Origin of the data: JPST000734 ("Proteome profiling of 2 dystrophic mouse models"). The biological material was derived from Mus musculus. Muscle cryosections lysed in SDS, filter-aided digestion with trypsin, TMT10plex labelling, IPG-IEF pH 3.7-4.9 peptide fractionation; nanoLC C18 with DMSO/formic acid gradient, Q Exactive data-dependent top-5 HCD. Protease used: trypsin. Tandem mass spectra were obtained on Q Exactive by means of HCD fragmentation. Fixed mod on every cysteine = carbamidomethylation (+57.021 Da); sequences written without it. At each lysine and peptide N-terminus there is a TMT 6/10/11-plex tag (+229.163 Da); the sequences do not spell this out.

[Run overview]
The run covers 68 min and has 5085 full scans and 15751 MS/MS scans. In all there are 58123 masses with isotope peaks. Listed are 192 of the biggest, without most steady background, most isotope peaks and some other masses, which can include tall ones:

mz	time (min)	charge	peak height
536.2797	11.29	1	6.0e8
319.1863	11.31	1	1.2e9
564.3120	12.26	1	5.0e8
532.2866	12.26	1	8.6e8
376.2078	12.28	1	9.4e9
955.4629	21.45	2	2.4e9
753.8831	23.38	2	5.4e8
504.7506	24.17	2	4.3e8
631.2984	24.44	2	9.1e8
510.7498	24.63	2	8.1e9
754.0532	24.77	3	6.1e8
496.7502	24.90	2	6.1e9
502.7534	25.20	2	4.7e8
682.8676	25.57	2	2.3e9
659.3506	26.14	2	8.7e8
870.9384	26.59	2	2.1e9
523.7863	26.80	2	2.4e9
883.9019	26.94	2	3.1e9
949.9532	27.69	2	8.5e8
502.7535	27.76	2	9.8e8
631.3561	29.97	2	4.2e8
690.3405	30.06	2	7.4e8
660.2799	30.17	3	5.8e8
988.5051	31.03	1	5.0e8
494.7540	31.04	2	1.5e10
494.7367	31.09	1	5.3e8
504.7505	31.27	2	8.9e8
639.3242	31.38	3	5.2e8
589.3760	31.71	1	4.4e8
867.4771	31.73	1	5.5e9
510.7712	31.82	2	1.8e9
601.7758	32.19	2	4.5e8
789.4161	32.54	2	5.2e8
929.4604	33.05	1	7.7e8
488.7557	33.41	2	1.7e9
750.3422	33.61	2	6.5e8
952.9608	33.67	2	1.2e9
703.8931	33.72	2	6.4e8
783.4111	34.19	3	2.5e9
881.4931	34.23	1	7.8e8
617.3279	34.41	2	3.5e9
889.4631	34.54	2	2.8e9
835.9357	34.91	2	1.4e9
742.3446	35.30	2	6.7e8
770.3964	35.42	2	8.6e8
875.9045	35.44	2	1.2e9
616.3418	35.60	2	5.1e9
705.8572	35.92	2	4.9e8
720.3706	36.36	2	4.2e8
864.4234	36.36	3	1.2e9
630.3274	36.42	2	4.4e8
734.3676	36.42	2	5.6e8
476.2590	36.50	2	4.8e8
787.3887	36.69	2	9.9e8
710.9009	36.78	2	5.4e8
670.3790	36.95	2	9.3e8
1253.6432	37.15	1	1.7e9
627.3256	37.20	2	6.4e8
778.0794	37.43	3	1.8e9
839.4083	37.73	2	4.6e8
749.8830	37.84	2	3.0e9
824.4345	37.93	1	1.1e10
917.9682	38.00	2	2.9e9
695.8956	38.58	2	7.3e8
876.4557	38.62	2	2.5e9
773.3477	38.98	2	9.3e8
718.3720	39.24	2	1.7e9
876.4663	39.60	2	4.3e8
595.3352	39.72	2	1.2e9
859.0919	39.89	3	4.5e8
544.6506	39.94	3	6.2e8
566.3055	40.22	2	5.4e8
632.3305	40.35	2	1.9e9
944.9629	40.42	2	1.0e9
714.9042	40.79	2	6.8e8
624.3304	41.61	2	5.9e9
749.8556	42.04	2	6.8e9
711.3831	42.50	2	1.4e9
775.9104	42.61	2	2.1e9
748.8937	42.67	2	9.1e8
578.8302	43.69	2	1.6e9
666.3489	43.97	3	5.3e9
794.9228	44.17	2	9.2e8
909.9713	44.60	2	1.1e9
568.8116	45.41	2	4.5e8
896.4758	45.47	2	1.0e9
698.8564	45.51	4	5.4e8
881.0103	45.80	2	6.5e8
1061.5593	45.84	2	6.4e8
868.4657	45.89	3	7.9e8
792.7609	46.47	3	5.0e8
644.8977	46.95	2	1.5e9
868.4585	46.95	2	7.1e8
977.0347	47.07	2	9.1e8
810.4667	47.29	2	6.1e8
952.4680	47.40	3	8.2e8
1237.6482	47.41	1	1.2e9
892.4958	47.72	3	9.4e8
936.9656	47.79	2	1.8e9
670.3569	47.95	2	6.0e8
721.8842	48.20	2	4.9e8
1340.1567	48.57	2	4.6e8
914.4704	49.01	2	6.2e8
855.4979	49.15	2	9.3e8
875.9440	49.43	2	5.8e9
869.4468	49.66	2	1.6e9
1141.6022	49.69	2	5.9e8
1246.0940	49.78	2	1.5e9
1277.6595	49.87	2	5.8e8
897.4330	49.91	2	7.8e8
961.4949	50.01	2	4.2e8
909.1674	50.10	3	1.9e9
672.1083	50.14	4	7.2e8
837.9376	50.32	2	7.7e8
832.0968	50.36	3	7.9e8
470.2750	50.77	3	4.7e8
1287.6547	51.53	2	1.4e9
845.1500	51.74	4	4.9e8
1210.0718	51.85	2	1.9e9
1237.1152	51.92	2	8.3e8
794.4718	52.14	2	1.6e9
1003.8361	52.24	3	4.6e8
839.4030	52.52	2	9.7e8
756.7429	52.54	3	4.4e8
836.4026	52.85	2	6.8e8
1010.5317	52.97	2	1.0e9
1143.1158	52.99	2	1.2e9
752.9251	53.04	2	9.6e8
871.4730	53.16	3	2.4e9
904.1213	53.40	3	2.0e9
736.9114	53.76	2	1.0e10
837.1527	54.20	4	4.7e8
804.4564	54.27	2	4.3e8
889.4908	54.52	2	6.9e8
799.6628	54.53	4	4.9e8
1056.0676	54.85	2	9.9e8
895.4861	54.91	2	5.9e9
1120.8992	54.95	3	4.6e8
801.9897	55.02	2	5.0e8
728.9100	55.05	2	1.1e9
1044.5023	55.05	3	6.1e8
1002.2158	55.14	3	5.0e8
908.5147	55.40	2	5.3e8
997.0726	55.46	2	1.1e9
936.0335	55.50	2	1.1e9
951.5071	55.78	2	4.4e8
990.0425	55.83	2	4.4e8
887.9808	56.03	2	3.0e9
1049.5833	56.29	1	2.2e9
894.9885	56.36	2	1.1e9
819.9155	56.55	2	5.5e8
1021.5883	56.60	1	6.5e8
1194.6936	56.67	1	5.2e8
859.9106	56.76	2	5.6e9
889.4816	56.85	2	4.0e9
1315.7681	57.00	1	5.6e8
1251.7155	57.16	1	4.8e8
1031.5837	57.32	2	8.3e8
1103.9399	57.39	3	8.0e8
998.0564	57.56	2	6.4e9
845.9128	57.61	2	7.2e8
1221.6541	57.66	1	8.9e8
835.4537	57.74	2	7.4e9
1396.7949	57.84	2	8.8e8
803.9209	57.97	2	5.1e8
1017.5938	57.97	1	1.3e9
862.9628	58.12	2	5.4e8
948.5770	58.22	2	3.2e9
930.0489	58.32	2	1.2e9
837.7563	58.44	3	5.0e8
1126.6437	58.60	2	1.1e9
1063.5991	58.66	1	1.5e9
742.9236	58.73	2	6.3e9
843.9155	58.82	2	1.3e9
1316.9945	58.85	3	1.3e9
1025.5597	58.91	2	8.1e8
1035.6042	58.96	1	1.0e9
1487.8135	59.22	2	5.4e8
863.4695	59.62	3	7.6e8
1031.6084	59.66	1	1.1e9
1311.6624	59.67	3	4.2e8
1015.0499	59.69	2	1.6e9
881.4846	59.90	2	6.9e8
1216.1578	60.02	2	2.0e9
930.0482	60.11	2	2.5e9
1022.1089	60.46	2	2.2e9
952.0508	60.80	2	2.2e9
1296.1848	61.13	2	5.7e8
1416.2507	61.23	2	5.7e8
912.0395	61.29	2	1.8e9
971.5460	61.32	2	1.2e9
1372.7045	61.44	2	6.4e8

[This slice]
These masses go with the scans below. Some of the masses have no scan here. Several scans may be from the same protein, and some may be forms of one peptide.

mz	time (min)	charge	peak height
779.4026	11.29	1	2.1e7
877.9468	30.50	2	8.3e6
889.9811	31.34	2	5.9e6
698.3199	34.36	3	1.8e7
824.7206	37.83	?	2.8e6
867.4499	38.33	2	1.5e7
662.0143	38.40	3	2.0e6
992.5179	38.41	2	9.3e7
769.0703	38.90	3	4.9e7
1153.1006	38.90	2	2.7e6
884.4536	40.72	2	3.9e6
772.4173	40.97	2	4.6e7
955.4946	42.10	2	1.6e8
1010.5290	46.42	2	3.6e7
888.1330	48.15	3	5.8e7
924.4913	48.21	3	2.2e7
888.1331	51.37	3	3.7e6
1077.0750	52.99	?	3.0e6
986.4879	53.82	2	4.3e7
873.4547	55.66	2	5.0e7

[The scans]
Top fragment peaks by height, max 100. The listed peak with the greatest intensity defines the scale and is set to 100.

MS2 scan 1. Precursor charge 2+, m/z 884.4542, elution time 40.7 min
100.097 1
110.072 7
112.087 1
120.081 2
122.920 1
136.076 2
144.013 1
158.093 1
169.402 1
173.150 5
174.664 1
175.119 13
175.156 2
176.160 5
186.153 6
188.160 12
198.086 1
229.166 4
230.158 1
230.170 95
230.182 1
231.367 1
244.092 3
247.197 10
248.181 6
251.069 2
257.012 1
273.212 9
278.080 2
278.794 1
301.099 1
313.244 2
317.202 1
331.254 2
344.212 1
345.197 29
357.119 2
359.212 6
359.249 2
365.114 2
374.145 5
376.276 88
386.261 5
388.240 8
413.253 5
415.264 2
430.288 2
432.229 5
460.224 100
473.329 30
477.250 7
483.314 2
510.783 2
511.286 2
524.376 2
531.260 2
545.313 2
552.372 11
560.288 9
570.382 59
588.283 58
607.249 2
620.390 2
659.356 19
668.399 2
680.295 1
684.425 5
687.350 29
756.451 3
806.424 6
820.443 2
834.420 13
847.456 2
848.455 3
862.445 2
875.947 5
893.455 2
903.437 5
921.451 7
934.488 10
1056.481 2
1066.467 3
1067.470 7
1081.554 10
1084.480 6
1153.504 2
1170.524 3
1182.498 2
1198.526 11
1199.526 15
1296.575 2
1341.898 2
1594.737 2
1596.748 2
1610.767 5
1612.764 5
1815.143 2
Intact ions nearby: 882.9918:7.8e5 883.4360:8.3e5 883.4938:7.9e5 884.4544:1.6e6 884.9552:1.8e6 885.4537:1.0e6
Peak annotations:
376.276  y1
473.329  y2
570.382  y3
684.425  y4
847.456  y5
934.488  y6
1081.554  y7
345.197  b1
460.224  b2
588.283  b3
687.350  b4
834.420  b5
921.451  b6
1084.480  b7
1198.526  b8
359.249  y1-NH3
552.372  y3-H2O
903.437  b6-H2O
1066.467  b7-H2O
317.202  a1
432.229  a2
560.288  a3
659.356  a4
806.424  a5
893.455  a6
1056.481  a7
1170.524  a8
875.947  parent-NH3²⁺
244.092  int(DQ)
251.069  int(SM[Dioxidation])
278.080  int(M[Dioxidation]N)
365.114  int(SM[Dioxidation]N)
120.081  immonium F
230.170  tag ion
1199.526  b8 isotope
Ranked matches:
* DDQVFSM[Dioxidation]NPPK (90%)
From: Myosin-4 (Myh4, Q5SX39)

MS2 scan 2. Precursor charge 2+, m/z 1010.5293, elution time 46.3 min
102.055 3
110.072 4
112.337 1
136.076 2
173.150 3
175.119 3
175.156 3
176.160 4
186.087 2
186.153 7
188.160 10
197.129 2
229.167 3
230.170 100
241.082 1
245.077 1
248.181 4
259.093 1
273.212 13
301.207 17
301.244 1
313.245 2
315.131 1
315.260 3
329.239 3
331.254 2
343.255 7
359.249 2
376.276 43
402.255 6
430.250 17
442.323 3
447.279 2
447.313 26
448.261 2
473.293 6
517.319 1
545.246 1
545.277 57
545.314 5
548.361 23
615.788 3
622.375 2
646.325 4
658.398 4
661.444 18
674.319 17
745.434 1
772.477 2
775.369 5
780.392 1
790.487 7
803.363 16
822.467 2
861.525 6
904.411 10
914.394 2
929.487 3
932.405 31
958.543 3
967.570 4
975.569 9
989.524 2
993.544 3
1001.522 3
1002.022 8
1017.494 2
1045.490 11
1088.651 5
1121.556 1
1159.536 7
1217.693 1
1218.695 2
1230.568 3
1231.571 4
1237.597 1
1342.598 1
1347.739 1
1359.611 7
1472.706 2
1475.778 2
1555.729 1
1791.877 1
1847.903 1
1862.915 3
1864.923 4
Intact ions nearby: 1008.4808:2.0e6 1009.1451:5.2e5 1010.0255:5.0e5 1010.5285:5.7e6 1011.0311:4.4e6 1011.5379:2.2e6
Peak annotations:
376.276  y1
447.313  y2
548.361  y3
661.444  y4
790.487  y5
861.525  y6
975.569  y7
1088.651  y8
1217.693  y9
1475.778  y11
301.207  b1
430.250  b2
545.277  b3
674.319  b4
803.363  b5
932.405  b6
1045.490  b7
1159.536  b8
1230.568  b9
1359.611  b10
1472.706  b11
359.249  y1-NH3
772.477  y5-H2O
958.543  y7-NH3
914.394  b6-H2O
1555.729  b12-H2O
273.212  a1
402.255  a2
646.325  a4
775.369  a5
904.411  a6
1017.494  a7
1001.522  parent-H2O²⁺
1002.022  parent-NH3²⁺
186.087  int(NA)
241.082  int(EE-H2O)
245.077  int(ED)
259.093  int(EE)
315.131  int(NAE)
102.055  immonium E
230.170  tag ion
1231.571  b9 isotope
Ranked matches:
* AEDEEEINAELTAK (99%)
From: Myosin-4 (Myh4, Q5SX39) (or a close relative)

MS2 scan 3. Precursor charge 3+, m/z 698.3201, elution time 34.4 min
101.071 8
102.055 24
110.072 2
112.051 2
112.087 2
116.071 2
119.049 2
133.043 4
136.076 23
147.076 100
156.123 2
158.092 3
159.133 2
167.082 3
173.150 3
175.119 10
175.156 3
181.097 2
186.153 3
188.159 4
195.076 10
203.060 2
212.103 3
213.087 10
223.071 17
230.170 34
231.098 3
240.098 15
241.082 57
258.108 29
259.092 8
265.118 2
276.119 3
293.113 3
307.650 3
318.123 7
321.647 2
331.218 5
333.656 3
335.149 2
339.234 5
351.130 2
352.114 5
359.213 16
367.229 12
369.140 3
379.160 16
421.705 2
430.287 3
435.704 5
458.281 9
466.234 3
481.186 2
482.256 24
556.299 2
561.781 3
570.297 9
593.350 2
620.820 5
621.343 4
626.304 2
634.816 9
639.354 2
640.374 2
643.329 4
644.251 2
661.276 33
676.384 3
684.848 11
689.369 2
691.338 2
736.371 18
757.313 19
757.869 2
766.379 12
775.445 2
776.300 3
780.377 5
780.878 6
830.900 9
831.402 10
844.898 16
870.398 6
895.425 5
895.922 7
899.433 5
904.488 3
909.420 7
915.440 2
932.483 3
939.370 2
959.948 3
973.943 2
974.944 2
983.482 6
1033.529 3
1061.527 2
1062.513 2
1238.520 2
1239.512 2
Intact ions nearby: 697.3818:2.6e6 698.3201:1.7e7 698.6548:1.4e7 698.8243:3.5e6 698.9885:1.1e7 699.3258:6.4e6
Peak annotations:
147.076  y1
276.119  y2
367.229  b1
482.256  b2
321.647  b3²⁺
757.313  b4
379.160  b4²⁺
870.398  b5
435.704  b5²⁺
983.482  b6
570.297  b7²⁺
634.816  b8²⁺
780.377  b10²⁺
844.898  b11²⁺
909.420  b12²⁺
973.943  b13²⁺
258.108  y2-H2O
259.092  y2-NH3
561.781  b7-NH3²⁺
626.304  b8-NH3²⁺
339.234  a1
101.071  immonium Q
102.055  immonium E
110.072  immonium H
112.087  immonium R-NH3
133.043  immonium C(cam)
136.076  immonium Y
230.170  tag ion
780.878  b10²⁺ isotope
Ranked matches:
* HDCDLLREQYEEEQ (99%)
From: Myosin-4 (Myh4, Q5SX39) (or a close relative)

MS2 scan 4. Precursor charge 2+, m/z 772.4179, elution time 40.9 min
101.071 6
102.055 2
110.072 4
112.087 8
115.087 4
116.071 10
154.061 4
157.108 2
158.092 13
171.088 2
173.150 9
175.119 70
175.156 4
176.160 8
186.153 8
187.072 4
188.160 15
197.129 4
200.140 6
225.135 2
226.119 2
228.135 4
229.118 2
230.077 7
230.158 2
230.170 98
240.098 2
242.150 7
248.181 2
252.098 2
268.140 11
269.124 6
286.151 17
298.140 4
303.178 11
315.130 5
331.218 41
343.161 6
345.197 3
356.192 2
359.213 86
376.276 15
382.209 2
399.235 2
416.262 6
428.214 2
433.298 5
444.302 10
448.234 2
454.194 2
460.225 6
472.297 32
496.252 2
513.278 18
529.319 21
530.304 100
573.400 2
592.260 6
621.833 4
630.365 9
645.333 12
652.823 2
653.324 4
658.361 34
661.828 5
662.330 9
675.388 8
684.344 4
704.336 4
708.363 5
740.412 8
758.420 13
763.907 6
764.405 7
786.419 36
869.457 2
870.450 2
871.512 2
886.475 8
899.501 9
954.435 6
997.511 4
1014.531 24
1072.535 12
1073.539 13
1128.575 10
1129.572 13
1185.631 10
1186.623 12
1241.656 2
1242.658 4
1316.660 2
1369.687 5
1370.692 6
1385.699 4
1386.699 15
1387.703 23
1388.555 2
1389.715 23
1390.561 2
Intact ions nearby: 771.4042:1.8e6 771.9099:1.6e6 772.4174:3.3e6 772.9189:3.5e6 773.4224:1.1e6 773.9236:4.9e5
Peak annotations:
175.119  y1
303.178  y2
416.262  y3
530.304  y4
645.333  y5
758.420  y6
886.475  y7
1072.535  y9
1185.631  y10
359.213  b1
472.297  b2
529.319  b3
658.361  b4
786.419  b5
899.501  b6
1014.531  b7
1128.575  b8
1241.656  b9
157.108  y1-H2O
158.092  y1-NH3
286.151  y2-NH3
399.235  y3-NH3
513.278  y4-NH3
740.412  y6-H2O
997.511  b7-NH3
331.218  a1
444.302  a2
630.365  a4
871.512  a6
763.907  parent-NH3²⁺
187.072  int(GE)
200.140  int(NL-CO)
228.135  int(NL)
229.118  int(ID)
230.077  int(DN)
242.150  int(QI)
315.130  int(GEQ)
343.161  int(IDN)
356.192  int(NLQ)
428.214  int(LGEQ)
101.071  immonium Q
102.055  immonium E
112.087  immonium R-NH3
230.170  tag ion
764.405  parent-NH3²⁺ isotope
1073.539  y9 isotope
1129.572  b8 isotope
Ranked matches:
* ELGEQIDNLQR (99%)
From: Myosin-4 (Myh4, Q5SX39) (or a close relative)

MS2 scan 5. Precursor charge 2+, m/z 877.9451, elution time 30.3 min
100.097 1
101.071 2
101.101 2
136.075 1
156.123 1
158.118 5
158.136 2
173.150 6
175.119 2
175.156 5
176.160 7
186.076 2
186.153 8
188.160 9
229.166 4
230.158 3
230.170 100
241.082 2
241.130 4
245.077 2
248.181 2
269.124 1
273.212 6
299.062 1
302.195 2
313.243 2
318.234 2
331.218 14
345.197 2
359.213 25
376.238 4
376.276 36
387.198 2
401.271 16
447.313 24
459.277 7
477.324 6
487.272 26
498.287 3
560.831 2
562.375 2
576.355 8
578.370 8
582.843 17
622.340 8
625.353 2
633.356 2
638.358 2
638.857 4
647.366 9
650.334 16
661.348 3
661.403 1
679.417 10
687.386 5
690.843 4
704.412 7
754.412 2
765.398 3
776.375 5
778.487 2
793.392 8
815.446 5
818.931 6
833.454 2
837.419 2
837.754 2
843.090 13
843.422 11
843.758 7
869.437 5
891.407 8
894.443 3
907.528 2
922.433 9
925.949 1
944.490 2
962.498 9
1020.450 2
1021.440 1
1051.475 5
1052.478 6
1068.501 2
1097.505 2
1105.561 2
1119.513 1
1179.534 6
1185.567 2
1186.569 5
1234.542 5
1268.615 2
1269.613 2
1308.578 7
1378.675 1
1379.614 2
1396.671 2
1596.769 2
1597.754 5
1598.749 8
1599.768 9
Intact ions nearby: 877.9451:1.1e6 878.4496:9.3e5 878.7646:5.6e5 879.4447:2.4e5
Peak annotations:
376.276  y1
447.313  y2
576.355  y3
704.412  y4
833.454  y5
962.498  y6
1105.561  y7
1268.615  y8
1396.671  y9
359.213  b1
487.272  b2
650.334  b3
793.392  b4
922.433  b5
1051.475  b6
1179.534  b7
1308.578  b8
1379.614  b9
687.386  y4-NH3
815.446  y5-H2O
944.490  y6-H2O
1378.675  y9-H2O
331.218  a1
459.277  a2
622.340  a3
765.398  a4
894.443  a5
869.437  parent-NH3²⁺
101.071  immonium Q
136.075  immonium Y
230.170  tag ion
1052.478  b6 isotope
1269.613  y8 isotope
Ranked matches:
* EQYE[Methyl]EEQEAK (90%)
From: Myosin-4 (Myh4, Q5SX39) (or a close relative)

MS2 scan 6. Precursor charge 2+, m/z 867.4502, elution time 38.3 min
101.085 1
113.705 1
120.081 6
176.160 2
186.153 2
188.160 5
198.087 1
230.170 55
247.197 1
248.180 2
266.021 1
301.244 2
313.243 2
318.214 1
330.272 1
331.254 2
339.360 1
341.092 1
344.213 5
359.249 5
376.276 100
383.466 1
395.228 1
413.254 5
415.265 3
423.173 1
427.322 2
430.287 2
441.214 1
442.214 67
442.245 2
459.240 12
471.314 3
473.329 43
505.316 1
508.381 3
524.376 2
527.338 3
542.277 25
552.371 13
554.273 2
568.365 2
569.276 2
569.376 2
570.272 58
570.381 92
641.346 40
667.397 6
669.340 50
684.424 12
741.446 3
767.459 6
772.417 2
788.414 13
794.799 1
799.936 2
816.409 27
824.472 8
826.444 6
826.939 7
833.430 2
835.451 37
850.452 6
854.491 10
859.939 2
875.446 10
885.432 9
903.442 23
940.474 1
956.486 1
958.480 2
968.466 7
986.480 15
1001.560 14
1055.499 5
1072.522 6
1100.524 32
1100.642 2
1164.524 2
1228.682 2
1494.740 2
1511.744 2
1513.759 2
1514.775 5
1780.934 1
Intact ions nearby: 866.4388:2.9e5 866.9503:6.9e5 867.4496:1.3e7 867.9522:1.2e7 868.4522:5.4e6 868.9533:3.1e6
Peak annotations:
376.276  y1
473.329  y2
570.381  y3
684.424  y4
442.214  b2
570.272  b3
669.340  b4
816.409  b5
903.442  b6
1164.524  b8
359.249  y1-NH3
552.371  y3-H2O
667.397  y4-NH3
767.459  y5-CH4SO
854.491  y6-CH4SO
1001.560  y7-CH4SO
1228.682  y9-CH4SO
885.432  b6-H2O
986.480  b7-CH4SO
1100.524  b8-CH4SO
542.277  a3
641.346  a4
788.414  a5
875.446  a6
835.451  parent-CH4SO²⁺
120.081  immonium F
230.170  tag ion
Ranked matches:
* D[Dehydrated]DQVFSM[Oxidation]NPPK (45%)
* DD[Dehydrated]QVFSM[Oxidation]NPPK (45%)
Same sequence; the site is what is uncertain.
From: Myosin-4 (Myh4, Q5SX39)

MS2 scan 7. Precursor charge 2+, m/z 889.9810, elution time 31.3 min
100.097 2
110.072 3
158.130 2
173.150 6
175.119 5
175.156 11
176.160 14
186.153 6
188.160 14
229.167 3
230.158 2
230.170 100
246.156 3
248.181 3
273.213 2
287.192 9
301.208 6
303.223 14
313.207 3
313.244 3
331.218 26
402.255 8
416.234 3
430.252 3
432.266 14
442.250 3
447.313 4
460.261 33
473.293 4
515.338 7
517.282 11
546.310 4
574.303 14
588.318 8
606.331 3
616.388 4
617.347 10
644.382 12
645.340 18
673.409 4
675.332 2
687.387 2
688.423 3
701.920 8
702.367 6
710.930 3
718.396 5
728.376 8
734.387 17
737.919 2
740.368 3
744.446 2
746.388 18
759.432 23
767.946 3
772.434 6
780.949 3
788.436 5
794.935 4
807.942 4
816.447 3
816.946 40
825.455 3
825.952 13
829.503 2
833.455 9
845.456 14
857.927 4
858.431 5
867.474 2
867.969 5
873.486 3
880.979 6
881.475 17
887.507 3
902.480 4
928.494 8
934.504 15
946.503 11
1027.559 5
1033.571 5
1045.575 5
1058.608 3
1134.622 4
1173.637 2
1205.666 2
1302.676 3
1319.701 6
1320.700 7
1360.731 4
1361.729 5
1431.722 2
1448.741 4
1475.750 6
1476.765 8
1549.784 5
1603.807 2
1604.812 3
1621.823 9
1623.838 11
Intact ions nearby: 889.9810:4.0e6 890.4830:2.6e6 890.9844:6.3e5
Peak annotations:
734.387  y4
833.455  y5
934.504  y6
1033.571  y7
1134.622  y8
1205.666  y9
1319.701  y11
1448.741  y12
331.218  b1
460.261  b2
517.282  b3
574.303  b4
645.340  b5
746.388  b6
845.456  b7
946.503  b8
1045.575  b9
701.920  b10²⁺
759.432  b11²⁺
816.946  b12²⁺
1302.676  y11-NH3
1431.722  y12-NH3
442.250  b2-H2O
728.376  b6-H2O
928.494  b8-H2O
1027.559  b9-H2O
807.942  b12-H2O²⁺
303.223  a1
432.266  a2
546.310  a4
617.347  a5
718.396  a6
880.979  parent-H2O²⁺
881.475  parent-NH3²⁺
473.293  int(KD)
588.318  int(KDD)
673.409  int(TVKD)
687.387  int(VKDD)
230.170  tag ion
1320.700  y11 isotope
Ranked matches:
* TEGGATVTVKDDQ (99%)
From: Myosin-4 (Myh4, Q5SX39)

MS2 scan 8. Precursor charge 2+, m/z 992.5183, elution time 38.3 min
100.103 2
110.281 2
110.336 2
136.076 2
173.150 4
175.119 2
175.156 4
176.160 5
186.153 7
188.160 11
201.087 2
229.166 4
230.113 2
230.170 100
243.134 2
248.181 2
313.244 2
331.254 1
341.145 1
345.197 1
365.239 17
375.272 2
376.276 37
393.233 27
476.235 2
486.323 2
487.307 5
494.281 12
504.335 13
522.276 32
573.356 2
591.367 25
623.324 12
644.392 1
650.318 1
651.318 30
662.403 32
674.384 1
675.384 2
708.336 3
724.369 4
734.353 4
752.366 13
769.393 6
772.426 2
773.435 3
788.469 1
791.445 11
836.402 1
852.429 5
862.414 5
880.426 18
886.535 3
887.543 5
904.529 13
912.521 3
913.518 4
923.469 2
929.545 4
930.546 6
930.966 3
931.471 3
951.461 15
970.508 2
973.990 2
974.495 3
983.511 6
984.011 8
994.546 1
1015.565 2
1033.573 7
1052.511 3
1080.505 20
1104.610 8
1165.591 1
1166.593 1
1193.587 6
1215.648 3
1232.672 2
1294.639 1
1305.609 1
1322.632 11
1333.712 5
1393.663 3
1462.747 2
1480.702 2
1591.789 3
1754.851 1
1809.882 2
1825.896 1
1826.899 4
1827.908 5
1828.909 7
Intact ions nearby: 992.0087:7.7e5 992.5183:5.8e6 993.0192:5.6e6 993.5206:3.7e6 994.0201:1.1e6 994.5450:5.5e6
Peak annotations:
376.276  y1
504.335  y2
591.367  y3
662.403  y4
791.445  y5
904.529  y6
1033.573  y7
1104.610  y8
1232.672  y9
1333.712  y10
1462.747  y11
1591.789  y12
393.233  b1
522.276  b2
651.318  b3
752.366  b4
880.426  b5
951.461  b6
1080.505  b7
1193.587  b8
1322.632  b9
1393.663  b10
1480.702  b11
486.323  y2-H2O
487.307  y2-NH3
573.356  y3-H2O
644.392  y4-H2O
773.435  y5-H2O
1015.565  y7-H2O
1215.648  y9-NH3
734.353  b4-H2O
862.414  b5-H2O
1305.609  b9-NH3
365.239  a1
494.281  a2
623.324  a3
724.369  a4
852.429  a5
923.469  a6
1052.511  a7
1165.591  a8
1294.639  a9
983.511  parent-H2O²⁺
984.011  parent-NH3²⁺
201.087  int(AE)
230.113  int(TQ)
243.134  int(EL)
136.076  immonium Y
230.170  tag ion
1166.593  a8 isotope
Ranked matches:
* YEETQAELEASQK (99%)
From: Myosin-4 (Myh4, Q5SX39)

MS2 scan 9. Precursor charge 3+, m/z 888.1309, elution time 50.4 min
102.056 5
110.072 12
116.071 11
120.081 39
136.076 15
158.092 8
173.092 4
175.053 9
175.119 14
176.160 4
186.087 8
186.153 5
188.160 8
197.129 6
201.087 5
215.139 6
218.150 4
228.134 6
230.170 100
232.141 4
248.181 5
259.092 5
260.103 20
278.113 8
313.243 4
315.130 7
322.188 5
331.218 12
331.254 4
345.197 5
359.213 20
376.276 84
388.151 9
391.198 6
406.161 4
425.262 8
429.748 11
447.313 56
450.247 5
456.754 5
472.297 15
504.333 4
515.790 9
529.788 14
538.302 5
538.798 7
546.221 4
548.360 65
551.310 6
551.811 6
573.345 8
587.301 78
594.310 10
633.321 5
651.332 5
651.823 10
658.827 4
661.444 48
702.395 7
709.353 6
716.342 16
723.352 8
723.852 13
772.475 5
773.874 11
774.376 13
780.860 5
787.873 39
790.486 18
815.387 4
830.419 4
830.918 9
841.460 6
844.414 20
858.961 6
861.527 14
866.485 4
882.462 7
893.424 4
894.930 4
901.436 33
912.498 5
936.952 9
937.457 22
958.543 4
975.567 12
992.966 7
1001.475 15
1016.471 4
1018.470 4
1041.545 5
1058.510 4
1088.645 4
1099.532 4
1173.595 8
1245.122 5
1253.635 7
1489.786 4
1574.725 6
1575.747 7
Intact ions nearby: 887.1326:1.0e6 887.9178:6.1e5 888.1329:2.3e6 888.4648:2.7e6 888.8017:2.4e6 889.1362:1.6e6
Against scan 2, the neutral mass is about 642.33 Da heavier. Shared peaks include that scan's y1, y2, y3, y4, y5, y6, y7 and y8. Moved by the same mass: scan 2's b6 to 1574.725 (b11 here).
Peak annotations:
376.276  y1
447.313  y2
548.360  y3
661.444  y4
790.486  y5
861.527  y6
975.567  y7
1088.645  y8
1489.786  y11
359.213  b1
472.297  b2
573.345  b3
429.748  b5²⁺
529.788  b7²⁺
1173.595  b8
587.301  b8²⁺
651.823  b9²⁺
716.342  b10²⁺
1574.725  b11
787.873  b11²⁺
844.414  b12²⁺
901.436  b13²⁺
936.952  b14²⁺
1001.475  b15²⁺
772.475  y5-H2O
958.543  y7-NH3
841.460  b5-NH3
912.498  b6-NH3
456.754  b6-NH3²⁺
1041.545  b7-NH3
992.966  b15-NH3²⁺
1099.532  b17-H2O²⁺
331.218  a1
882.462  parent-NH3³⁺
158.092  int(NA-CO)
173.092  int(TA)
186.087  int(NA)
197.129  int(LT-H2O)
201.087  int(AE)
215.139  int(LT)
228.134  int(IN)
259.092  int(EE)
315.130  int(NAE)
102.056  immonium E
230.170  tag ion
Ranked matches:
* ELTERAEDEEE[Methyl]INAELTAK (50%)
* ELTERAEDEE[Methyl]EINAELTAK (25%)
* ELTERAEDE[Methyl]EEINAELTAK (15%)
Same sequence; the site is what is uncertain.
From: Myosin-4 (Myh4, Q5SX39)

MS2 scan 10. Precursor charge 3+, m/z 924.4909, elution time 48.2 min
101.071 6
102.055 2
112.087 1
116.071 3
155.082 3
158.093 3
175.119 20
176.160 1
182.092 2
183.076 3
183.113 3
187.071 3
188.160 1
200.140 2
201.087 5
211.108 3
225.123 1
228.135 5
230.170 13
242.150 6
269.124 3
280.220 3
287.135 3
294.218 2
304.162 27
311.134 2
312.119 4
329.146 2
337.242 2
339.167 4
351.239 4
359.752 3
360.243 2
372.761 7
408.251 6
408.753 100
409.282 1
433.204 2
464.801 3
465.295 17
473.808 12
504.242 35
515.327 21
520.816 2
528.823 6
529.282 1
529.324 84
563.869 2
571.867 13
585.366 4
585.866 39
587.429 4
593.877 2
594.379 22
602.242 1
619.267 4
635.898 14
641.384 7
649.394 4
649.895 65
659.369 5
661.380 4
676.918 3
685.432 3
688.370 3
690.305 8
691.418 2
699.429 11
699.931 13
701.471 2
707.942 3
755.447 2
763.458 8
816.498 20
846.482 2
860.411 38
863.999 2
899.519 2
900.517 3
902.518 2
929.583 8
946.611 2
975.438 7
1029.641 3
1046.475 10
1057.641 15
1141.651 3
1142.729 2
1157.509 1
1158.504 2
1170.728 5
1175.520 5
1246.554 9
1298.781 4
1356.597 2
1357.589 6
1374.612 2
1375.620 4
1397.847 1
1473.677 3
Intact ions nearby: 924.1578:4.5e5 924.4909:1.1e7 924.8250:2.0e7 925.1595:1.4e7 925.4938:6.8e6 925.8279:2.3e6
Peak annotations:
175.119  y1
304.162  y2
433.204  y3
504.242  y4
619.267  y5
690.305  y6
860.411  y8
975.438  y9
1046.475  y10
1175.520  y11
1246.554  y12
1374.612  y13
1473.677  y14
587.429  b1
294.218  b1²⁺
701.471  b2
351.239  b2²⁺
816.498  b3
408.753  b3²⁺
929.583  b4
465.295  b4²⁺
1057.641  b5
529.324  b5²⁺
1170.728  b6
585.866  b6²⁺
1298.781  b7
649.895  b7²⁺
1397.847  b8
699.429  b8²⁺
763.458  b9²⁺
158.093  y1-NH3
287.135  y2-NH3
602.242  y5-NH3
1157.509  y11-H2O
1356.597  y13-H2O
1357.589  y13-NH3
520.816  b5-NH3²⁺
641.384  b7-NH3²⁺
1029.641  a5
1142.729  a6
183.076  int(AE-H2O)
187.071  int(AD)
200.140  int(QV-CO)
201.087  int(AE)
228.135  int(QV)
242.150  int(LQ)
311.134  int(QAE-H2O)
329.146  int(QAE)
101.071  immonium Q
102.055  immonium E
112.087  immonium R-NH3
230.170  tag ion
699.931  b8²⁺ isotope
Ranked matches:
* KNDLQLQVQAEADGLADAEER (99%)
From: Myosin-4 (Myh4, Q5SX39)

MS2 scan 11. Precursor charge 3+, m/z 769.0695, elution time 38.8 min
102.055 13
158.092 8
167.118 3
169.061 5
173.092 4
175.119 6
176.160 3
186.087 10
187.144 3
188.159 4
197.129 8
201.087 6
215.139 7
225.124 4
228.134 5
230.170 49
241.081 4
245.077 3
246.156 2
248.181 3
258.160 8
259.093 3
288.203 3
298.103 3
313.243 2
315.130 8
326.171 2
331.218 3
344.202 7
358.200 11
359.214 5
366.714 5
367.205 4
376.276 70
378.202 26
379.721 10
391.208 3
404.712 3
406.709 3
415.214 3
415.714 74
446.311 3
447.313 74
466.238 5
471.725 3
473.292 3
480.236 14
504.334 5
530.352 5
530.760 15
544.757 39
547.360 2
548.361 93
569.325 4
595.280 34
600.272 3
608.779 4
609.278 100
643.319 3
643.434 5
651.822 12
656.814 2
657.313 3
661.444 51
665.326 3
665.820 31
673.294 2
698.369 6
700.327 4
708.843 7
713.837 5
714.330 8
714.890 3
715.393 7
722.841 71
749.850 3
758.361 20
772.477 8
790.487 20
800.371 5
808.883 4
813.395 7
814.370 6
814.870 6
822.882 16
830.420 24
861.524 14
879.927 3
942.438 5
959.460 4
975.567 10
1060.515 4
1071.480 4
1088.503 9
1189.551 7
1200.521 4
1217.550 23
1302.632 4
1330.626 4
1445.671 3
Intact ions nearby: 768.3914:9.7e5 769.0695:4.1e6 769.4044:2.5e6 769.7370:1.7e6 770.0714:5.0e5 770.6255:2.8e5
Against scan 2, this peptide measures about 285.14 Da heavier. Recurring here: scan 2's y1, y2, y3, y4, y5, y6 and y7. Moved by the same mass: that scan's b2 to 715.393 (b4 here), b3 to 830.420 (b5 here), b4 to 959.460 (b6 here), b5 to 1088.503 (b7 here), b6 to 1217.550 (b8 here).
Peak annotations:
376.276  y1
447.313  y2
548.361  y3
661.444  y4
790.487  y5
861.524  y6
975.567  y7
359.214  b1
258.160  b2²⁺
715.393  b4
358.200  b4²⁺
830.420  b5
415.714  b5²⁺
959.460  b6
480.236  b6²⁺
1088.503  b7
544.757  b7²⁺
1217.550  b8
609.278  b8²⁺
1330.626  b9
665.820  b9²⁺
722.841  b10²⁺
758.361  b11²⁺
822.882  b12²⁺
530.352  y3-H2O
643.434  y4-H2O
772.477  y5-H2O
569.325  b3-NH3
698.369  b4-NH3
813.395  b5-NH3
406.709  b5-H2O²⁺
942.438  b6-NH3
471.725  b6-NH3²⁺
1071.480  b7-NH3
1200.521  b8-NH3
600.272  b8-H2O²⁺
656.814  b9-H2O²⁺
657.313  b9-NH3²⁺
713.837  b10-H2O²⁺
714.330  b10-NH3²⁺
749.850  b11-NH3²⁺
814.370  b12-NH3²⁺
331.218  a1
1060.515  a7
1189.551  a8
1302.632  a9
158.092  int(NA-CO)
173.092  int(TA)
186.087  int(NA)
187.144  int(LT-CO)
197.129  int(LT-H2O)
201.087  int(AE)
215.139  int(LT)
228.134  int(IN)
241.081  int(EE-H2O)
245.077  int(ED)
259.093  int(EE)
315.130  int(NAE)
102.055  immonium E
230.170  tag ion
814.870  b12-NH3²⁺ isotope
Ranked matches:
* ERAEDEEEINAELTAK (99%)
From: Myosin-4 (Myh4, Q5SX39) (or a close relative)

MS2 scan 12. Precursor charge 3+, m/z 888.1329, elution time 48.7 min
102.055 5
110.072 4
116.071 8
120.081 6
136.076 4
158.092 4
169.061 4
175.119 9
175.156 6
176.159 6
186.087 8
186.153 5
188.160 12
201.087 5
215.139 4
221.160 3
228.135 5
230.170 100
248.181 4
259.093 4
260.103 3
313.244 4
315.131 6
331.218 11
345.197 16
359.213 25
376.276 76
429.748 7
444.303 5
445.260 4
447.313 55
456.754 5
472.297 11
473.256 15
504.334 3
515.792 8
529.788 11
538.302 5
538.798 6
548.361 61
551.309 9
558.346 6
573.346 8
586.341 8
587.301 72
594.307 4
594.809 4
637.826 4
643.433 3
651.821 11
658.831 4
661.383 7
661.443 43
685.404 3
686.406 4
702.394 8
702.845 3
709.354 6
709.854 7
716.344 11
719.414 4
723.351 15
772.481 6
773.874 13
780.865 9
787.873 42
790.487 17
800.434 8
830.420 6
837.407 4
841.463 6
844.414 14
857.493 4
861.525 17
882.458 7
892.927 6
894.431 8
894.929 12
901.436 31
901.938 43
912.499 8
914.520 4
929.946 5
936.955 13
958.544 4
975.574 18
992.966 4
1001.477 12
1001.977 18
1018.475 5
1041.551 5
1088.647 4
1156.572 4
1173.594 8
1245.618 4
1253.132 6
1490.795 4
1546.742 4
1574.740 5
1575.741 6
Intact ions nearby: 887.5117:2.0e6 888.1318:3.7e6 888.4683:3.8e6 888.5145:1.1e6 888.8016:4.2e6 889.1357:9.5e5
Peak annotations:
376.276  y1
447.313  y2
548.361  y3
661.443  y4
790.487  y5
861.525  y6
975.574  y7
1088.647  y8
359.213  b1
472.297  b2
573.346  b3
702.394  b4
429.748  b5²⁺
529.788  b7²⁺
1173.594  b8
587.301  b8²⁺
651.821  b9²⁺
723.351  b10²⁺
1574.740  b11
787.873  b11²⁺
844.414  b12²⁺
901.436  b13²⁺
936.955  b14²⁺
1001.477  b15²⁺
643.433  y4-H2O
772.481  y5-H2O
958.544  y7-NH3
841.463  b5-NH3
912.499  b6-NH3
456.754  b6-NH3²⁺
1041.551  b7-NH3
1156.572  b8-NH3
892.927  b13-NH3²⁺
992.966  b15-NH3²⁺
331.218  a1
444.303  a2
1546.742  a11
882.458  parent-NH3³⁺
158.092  int(NA-CO)
186.087  int(NA)
201.087  int(AE)
215.139  int(LT)
228.135  int(IN)
315.131  int(NAE)
102.055  immonium E
230.170  tag ion
901.938  b13²⁺ isotope
1001.977  b15²⁺ isotope
1575.741  b11 isotope
Ranked matches:
* ELTERAEDEE[Methyl]EINAELTAK (40%)
* ELTERAEDE[Methyl]EEINAELTAK (25%)
* ELTERAEDEEE[Methyl]INAELTAK (20%)
Same sequence; the site is what is uncertain.
From: Myosin-4 (Myh4, Q5SX39)

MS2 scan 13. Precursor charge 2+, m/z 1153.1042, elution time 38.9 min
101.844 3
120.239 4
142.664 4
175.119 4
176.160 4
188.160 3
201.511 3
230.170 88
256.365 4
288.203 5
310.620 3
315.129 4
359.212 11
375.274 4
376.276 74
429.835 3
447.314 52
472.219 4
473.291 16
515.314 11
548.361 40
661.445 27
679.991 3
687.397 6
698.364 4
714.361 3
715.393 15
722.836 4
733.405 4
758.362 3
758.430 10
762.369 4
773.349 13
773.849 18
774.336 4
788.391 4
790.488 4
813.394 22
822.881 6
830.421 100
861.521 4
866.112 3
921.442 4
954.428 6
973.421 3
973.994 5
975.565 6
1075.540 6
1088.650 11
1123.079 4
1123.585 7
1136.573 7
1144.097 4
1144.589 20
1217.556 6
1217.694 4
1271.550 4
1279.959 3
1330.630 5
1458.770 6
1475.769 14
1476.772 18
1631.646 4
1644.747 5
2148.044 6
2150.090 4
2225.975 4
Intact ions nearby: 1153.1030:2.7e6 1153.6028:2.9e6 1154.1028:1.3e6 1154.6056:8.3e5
The same neutral mass as scan 11, in a different charge state and at about the same time. Recurring here: scan 11's b12²⁺, y1, y2, y3, y4, y5, y6 and y7.
Peak annotations:
376.276  y1
447.314  y2
548.361  y3
661.445  y4
790.488  y5
861.521  y6
975.565  y7
1088.650  y8
1217.694  y9
1475.769  y11
973.994  y15²⁺
359.212  b1
515.314  b2
715.393  b4
830.421  b5
1217.556  b8
1330.630  b9
722.836  b10²⁺
758.362  b11²⁺
1644.747  b12
822.881  b12²⁺
698.364  b4-NH3
813.394  b5-NH3
921.442  b14-NH3²⁺
687.397  a4
1144.097  parent-H2O²⁺
1144.589  parent-NH3²⁺
315.129  int(NAE)
230.170  tag ion
1476.772  y11 isotope
Ranked matches:
* ERAEDEEEINAELTAK (99%)
From: Myosin-4 (Myh4, Q5SX39) (or a close relative)

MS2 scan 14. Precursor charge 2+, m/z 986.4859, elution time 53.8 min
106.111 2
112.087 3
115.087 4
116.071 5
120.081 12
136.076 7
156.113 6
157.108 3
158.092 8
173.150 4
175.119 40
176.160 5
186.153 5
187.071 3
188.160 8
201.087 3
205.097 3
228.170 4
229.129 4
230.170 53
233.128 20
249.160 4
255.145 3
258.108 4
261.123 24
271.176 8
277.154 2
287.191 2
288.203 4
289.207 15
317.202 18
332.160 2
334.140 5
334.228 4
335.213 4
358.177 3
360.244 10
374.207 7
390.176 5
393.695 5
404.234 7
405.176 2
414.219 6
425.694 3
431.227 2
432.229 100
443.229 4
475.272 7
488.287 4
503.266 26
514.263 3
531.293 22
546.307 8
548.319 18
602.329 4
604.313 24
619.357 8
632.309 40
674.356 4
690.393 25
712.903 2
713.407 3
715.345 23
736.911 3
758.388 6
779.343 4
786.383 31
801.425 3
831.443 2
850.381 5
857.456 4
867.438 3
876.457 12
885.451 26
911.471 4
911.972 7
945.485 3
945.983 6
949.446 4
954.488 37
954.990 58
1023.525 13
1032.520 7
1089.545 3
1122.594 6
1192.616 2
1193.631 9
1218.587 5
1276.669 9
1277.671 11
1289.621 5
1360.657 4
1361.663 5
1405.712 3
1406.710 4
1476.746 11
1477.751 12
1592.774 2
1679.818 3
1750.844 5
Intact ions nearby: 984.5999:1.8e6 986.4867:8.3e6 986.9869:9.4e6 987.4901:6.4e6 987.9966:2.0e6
Peak annotations:
175.119  y1
288.203  y2
548.319  y4
619.357  y5
690.393  y6
876.457  y8
1023.525  y9
1122.594  y10
1193.631  y11
317.202  b1
432.229  b2
503.266  b3
632.309  b4
779.343  b5
850.381  b6
949.446  b7
157.108  y1-H2O
158.092  y1-NH3
271.176  y2-NH3
531.293  y4-NH3
602.329  y5-NH3
801.425  y7-H2O
1276.669  y12-CH4SO
1405.712  y13-CH4SO
1476.746  y14-CH4SO
414.219  b2-H2O
715.345  b5-CH4SO
786.383  b6-CH4SO
885.451  b7-CH4SO
1032.520  b8-CH4SO
1089.545  b9-CH4SO
1218.587  b10-CH4SO
1289.621  b11-CH4SO
1360.657  b12-CH4SO
289.207  a1
404.234  a2
475.272  a3
604.313  a4
954.488  parent-CH4SO²⁺
187.071  int(DA)
201.087  int(AE)
205.097  int(FG)
233.128  int(PY-CO)
249.160  int(YL-CO)
258.108  int(GEA)
261.123  int(PY)
277.154  int(YL)
332.160  int(APY)
334.140  int(FGE)
374.207  int(PYL)
405.176  int(FGEA)
112.087  immonium R-NH3
120.081  immonium F
136.076  immonium Y
230.170  tag ion
954.990  parent-CH4SO²⁺ isotope
1277.671  y12-CH4SO isotope
1361.663  b12-CH4SO isotope
1406.710  y13-CH4SO isotope
1477.751  y14-CH4SO isotope
Ranked matches:
* SDAEM[Oxidation]AVFGEAAPYLR (99%)
From: Myosin-4 (Myh4, Q5SX39) (or a close relative)

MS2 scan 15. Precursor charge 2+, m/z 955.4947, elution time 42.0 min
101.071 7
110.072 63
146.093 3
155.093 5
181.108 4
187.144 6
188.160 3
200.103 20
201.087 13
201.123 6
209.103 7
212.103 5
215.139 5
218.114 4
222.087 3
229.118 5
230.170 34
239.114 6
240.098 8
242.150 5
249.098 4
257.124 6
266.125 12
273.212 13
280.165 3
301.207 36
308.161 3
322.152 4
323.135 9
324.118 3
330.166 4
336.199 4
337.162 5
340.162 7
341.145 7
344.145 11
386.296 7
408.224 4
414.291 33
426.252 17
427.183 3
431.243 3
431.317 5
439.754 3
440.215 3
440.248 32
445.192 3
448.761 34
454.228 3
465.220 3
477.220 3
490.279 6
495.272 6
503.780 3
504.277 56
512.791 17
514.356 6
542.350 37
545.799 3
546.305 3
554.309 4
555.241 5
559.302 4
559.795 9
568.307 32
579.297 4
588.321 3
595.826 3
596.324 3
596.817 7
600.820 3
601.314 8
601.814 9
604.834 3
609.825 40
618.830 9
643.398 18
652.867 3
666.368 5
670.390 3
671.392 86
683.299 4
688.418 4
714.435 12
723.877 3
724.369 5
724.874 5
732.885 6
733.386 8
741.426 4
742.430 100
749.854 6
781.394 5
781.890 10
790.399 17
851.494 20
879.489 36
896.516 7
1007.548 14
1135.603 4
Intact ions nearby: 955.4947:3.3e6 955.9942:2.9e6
Peak annotations:
218.114  y2
301.207  b1
414.291  b2
542.350  b3
671.392  b4
742.430  b5
879.489  b6
1007.548  b7
504.277  b7²⁺
1135.603  b8
568.307  b8²⁺
618.830  b9²⁺
732.885  b11²⁺
790.399  b12²⁺
200.103  y2-H2O
201.087  y2-NH3
495.272  b7-H2O²⁺
559.302  b8-H2O²⁺
559.795  b8-NH3²⁺
609.825  b9-H2O²⁺
666.368  b10-H2O²⁺
723.877  b11-H2O²⁺
724.369  b11-NH3²⁺
781.394  b12-H2O²⁺
781.890  b12-NH3²⁺
273.212  a1
386.296  a2
514.356  a3
643.398  a4
714.435  a5
851.494  a6
181.108  int(AH-CO)
187.144  int(TL-CO)
201.123  int(LD-CO)
209.103  int(AH)
215.139  int(TL)
229.118  int(LD)
242.150  int(LQ)
257.124  int(QQ)
266.125  int(HQ)
330.166  int(TLD)
337.162  int(AHQ)
344.145  int(LDD)
445.192  int(TLDD)
465.220  int(AHQQ)
101.071  immonium Q
110.072  immonium H
230.170  tag ion
724.874  b11-NH3²⁺ isotope
733.386  b11²⁺ isotope
Ranked matches:
* ALQEAHQQTLDDLQA (99%)
From: Myosin-4 (Myh4, Q5SX39) (or a close relative)

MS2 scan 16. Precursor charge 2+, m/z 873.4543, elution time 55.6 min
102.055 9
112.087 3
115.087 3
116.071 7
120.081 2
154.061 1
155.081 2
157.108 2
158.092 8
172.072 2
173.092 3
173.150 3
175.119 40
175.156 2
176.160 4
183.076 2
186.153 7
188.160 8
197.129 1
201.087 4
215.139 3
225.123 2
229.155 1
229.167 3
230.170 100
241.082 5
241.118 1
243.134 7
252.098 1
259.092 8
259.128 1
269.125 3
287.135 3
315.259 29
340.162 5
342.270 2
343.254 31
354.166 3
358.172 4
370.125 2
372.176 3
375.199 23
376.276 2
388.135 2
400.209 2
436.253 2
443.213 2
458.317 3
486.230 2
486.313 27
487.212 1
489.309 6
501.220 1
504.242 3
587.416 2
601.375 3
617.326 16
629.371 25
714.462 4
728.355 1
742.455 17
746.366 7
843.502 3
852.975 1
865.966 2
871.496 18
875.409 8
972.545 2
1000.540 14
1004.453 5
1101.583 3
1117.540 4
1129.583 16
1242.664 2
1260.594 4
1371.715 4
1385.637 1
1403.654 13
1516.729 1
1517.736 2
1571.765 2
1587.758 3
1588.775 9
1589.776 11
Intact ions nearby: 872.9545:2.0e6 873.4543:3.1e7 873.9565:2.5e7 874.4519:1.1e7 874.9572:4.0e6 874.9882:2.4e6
Peak annotations:
175.119  y1
375.199  y3
504.242  y4
617.326  y5
746.366  y6
875.409  y7
1004.453  y8
1117.540  y9
1260.594  y10
1403.654  y11
343.254  b1
486.313  b2
629.371  b3
742.455  b4
871.496  b5
1000.540  b6
1129.583  b7
1242.664  b8
1371.715  b9
157.108  y1-H2O
158.092  y1-NH3
287.135  y2-NH3
358.172  y3-NH3
486.230  y4-H2O
487.212  y4-NH3
728.355  y6-H2O
1385.637  y11-H2O
315.259  a1
458.317  a2
601.375  a3
714.462  a4
843.502  a5
972.545  a6
1101.583  a7
173.092  int(EA-CO)
183.076  int(EA-H2O)
201.087  int(EA)
215.139  int(LE-CO)
225.123  int(LE-H2O)
241.082  int(EE-H2O)
243.134  int(LE)
259.092  int(EE)
354.166  int(LEE-H2O)
370.125  int(EEE-H2O)
372.176  int(LEE)
388.135  int(EEE)
400.209  int(E[Methyl]E[Methyl]L)
443.213  int(EIEA)
501.220  int(LEEE)
102.055  immonium E
112.087  immonium R-NH3
230.170  tag ion
Ranked matches:
* IE[Methyl]E[Methyl]LEEEIEAER (45%)
* IE[Methyl]E[Methyl]LEEELEAER (45%)
Leucine and isoleucine cannot be told apart here.
From: Myosin-4 (Myh4, Q5SX39) (or a close relative)

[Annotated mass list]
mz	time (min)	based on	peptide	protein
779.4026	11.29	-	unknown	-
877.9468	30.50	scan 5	EQYE[Methyl]EEQEAK	Myh4 (or a close relative)
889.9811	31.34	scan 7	TEGGATVTVKDDQ	Myh4
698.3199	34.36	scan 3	HDCDLLREQYEEEQ	Myh4 (or a close relative)
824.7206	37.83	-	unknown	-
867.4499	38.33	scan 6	D[Dehydrated]DQVFSM[Oxidation]NPPK (site uncertain)	Myh4
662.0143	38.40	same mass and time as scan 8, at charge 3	YEETQAELEASQK	Myh4
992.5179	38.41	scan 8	YEETQAELEASQK	Myh4
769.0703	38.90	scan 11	ERAEDEEEINAELTAK	Myh4 (or a close relative)
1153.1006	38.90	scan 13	ERAEDEEEINAELTAK	Myh4 (or a close relative)
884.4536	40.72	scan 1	DDQVFSM[Dioxidation]NPPK	Myh4
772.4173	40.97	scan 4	ELGEQIDNLQR	Myh4 (or a close relative)
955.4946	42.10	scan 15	ALQEAHQQTLDDLQA	Myh4 (or a close relative)
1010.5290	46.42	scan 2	AEDEEEINAELTAK	Myh4 (or a close relative)
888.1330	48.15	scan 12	ELTERAEDEE[Methyl]EINAELTAK (site uncertain)	Myh4
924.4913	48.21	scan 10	KNDLQLQVQAEADGLADAEER	Myh4
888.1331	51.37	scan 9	ELTERAEDEEE[Methyl]INAELTAK (site uncertain)	Myh4
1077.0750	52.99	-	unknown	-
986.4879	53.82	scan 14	SDAEM[Oxidation]AVFGEAAPYLR	Myh4 (or a close relative)
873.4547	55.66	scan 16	IE[Methyl]E[Methyl]LEEEIEAER (I or L uncertain)	Myh4 (or a close relative)

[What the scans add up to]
- Scans 1, 2, 3, 4, 5, 6, 7, 8, 9, 10, 11, 12, 13, 14, 15 and 16: 13 peptides of Myosin-4 (Myh4, Q5SX39). These scans cover residues 3-18, 64-84, 888-908, 925-943, 1002-1016, 1119-1130, 1206-1216, 1342-1358 and 1464-1476 of its 1939 residues. 8 of the peptides could also come from a close relative.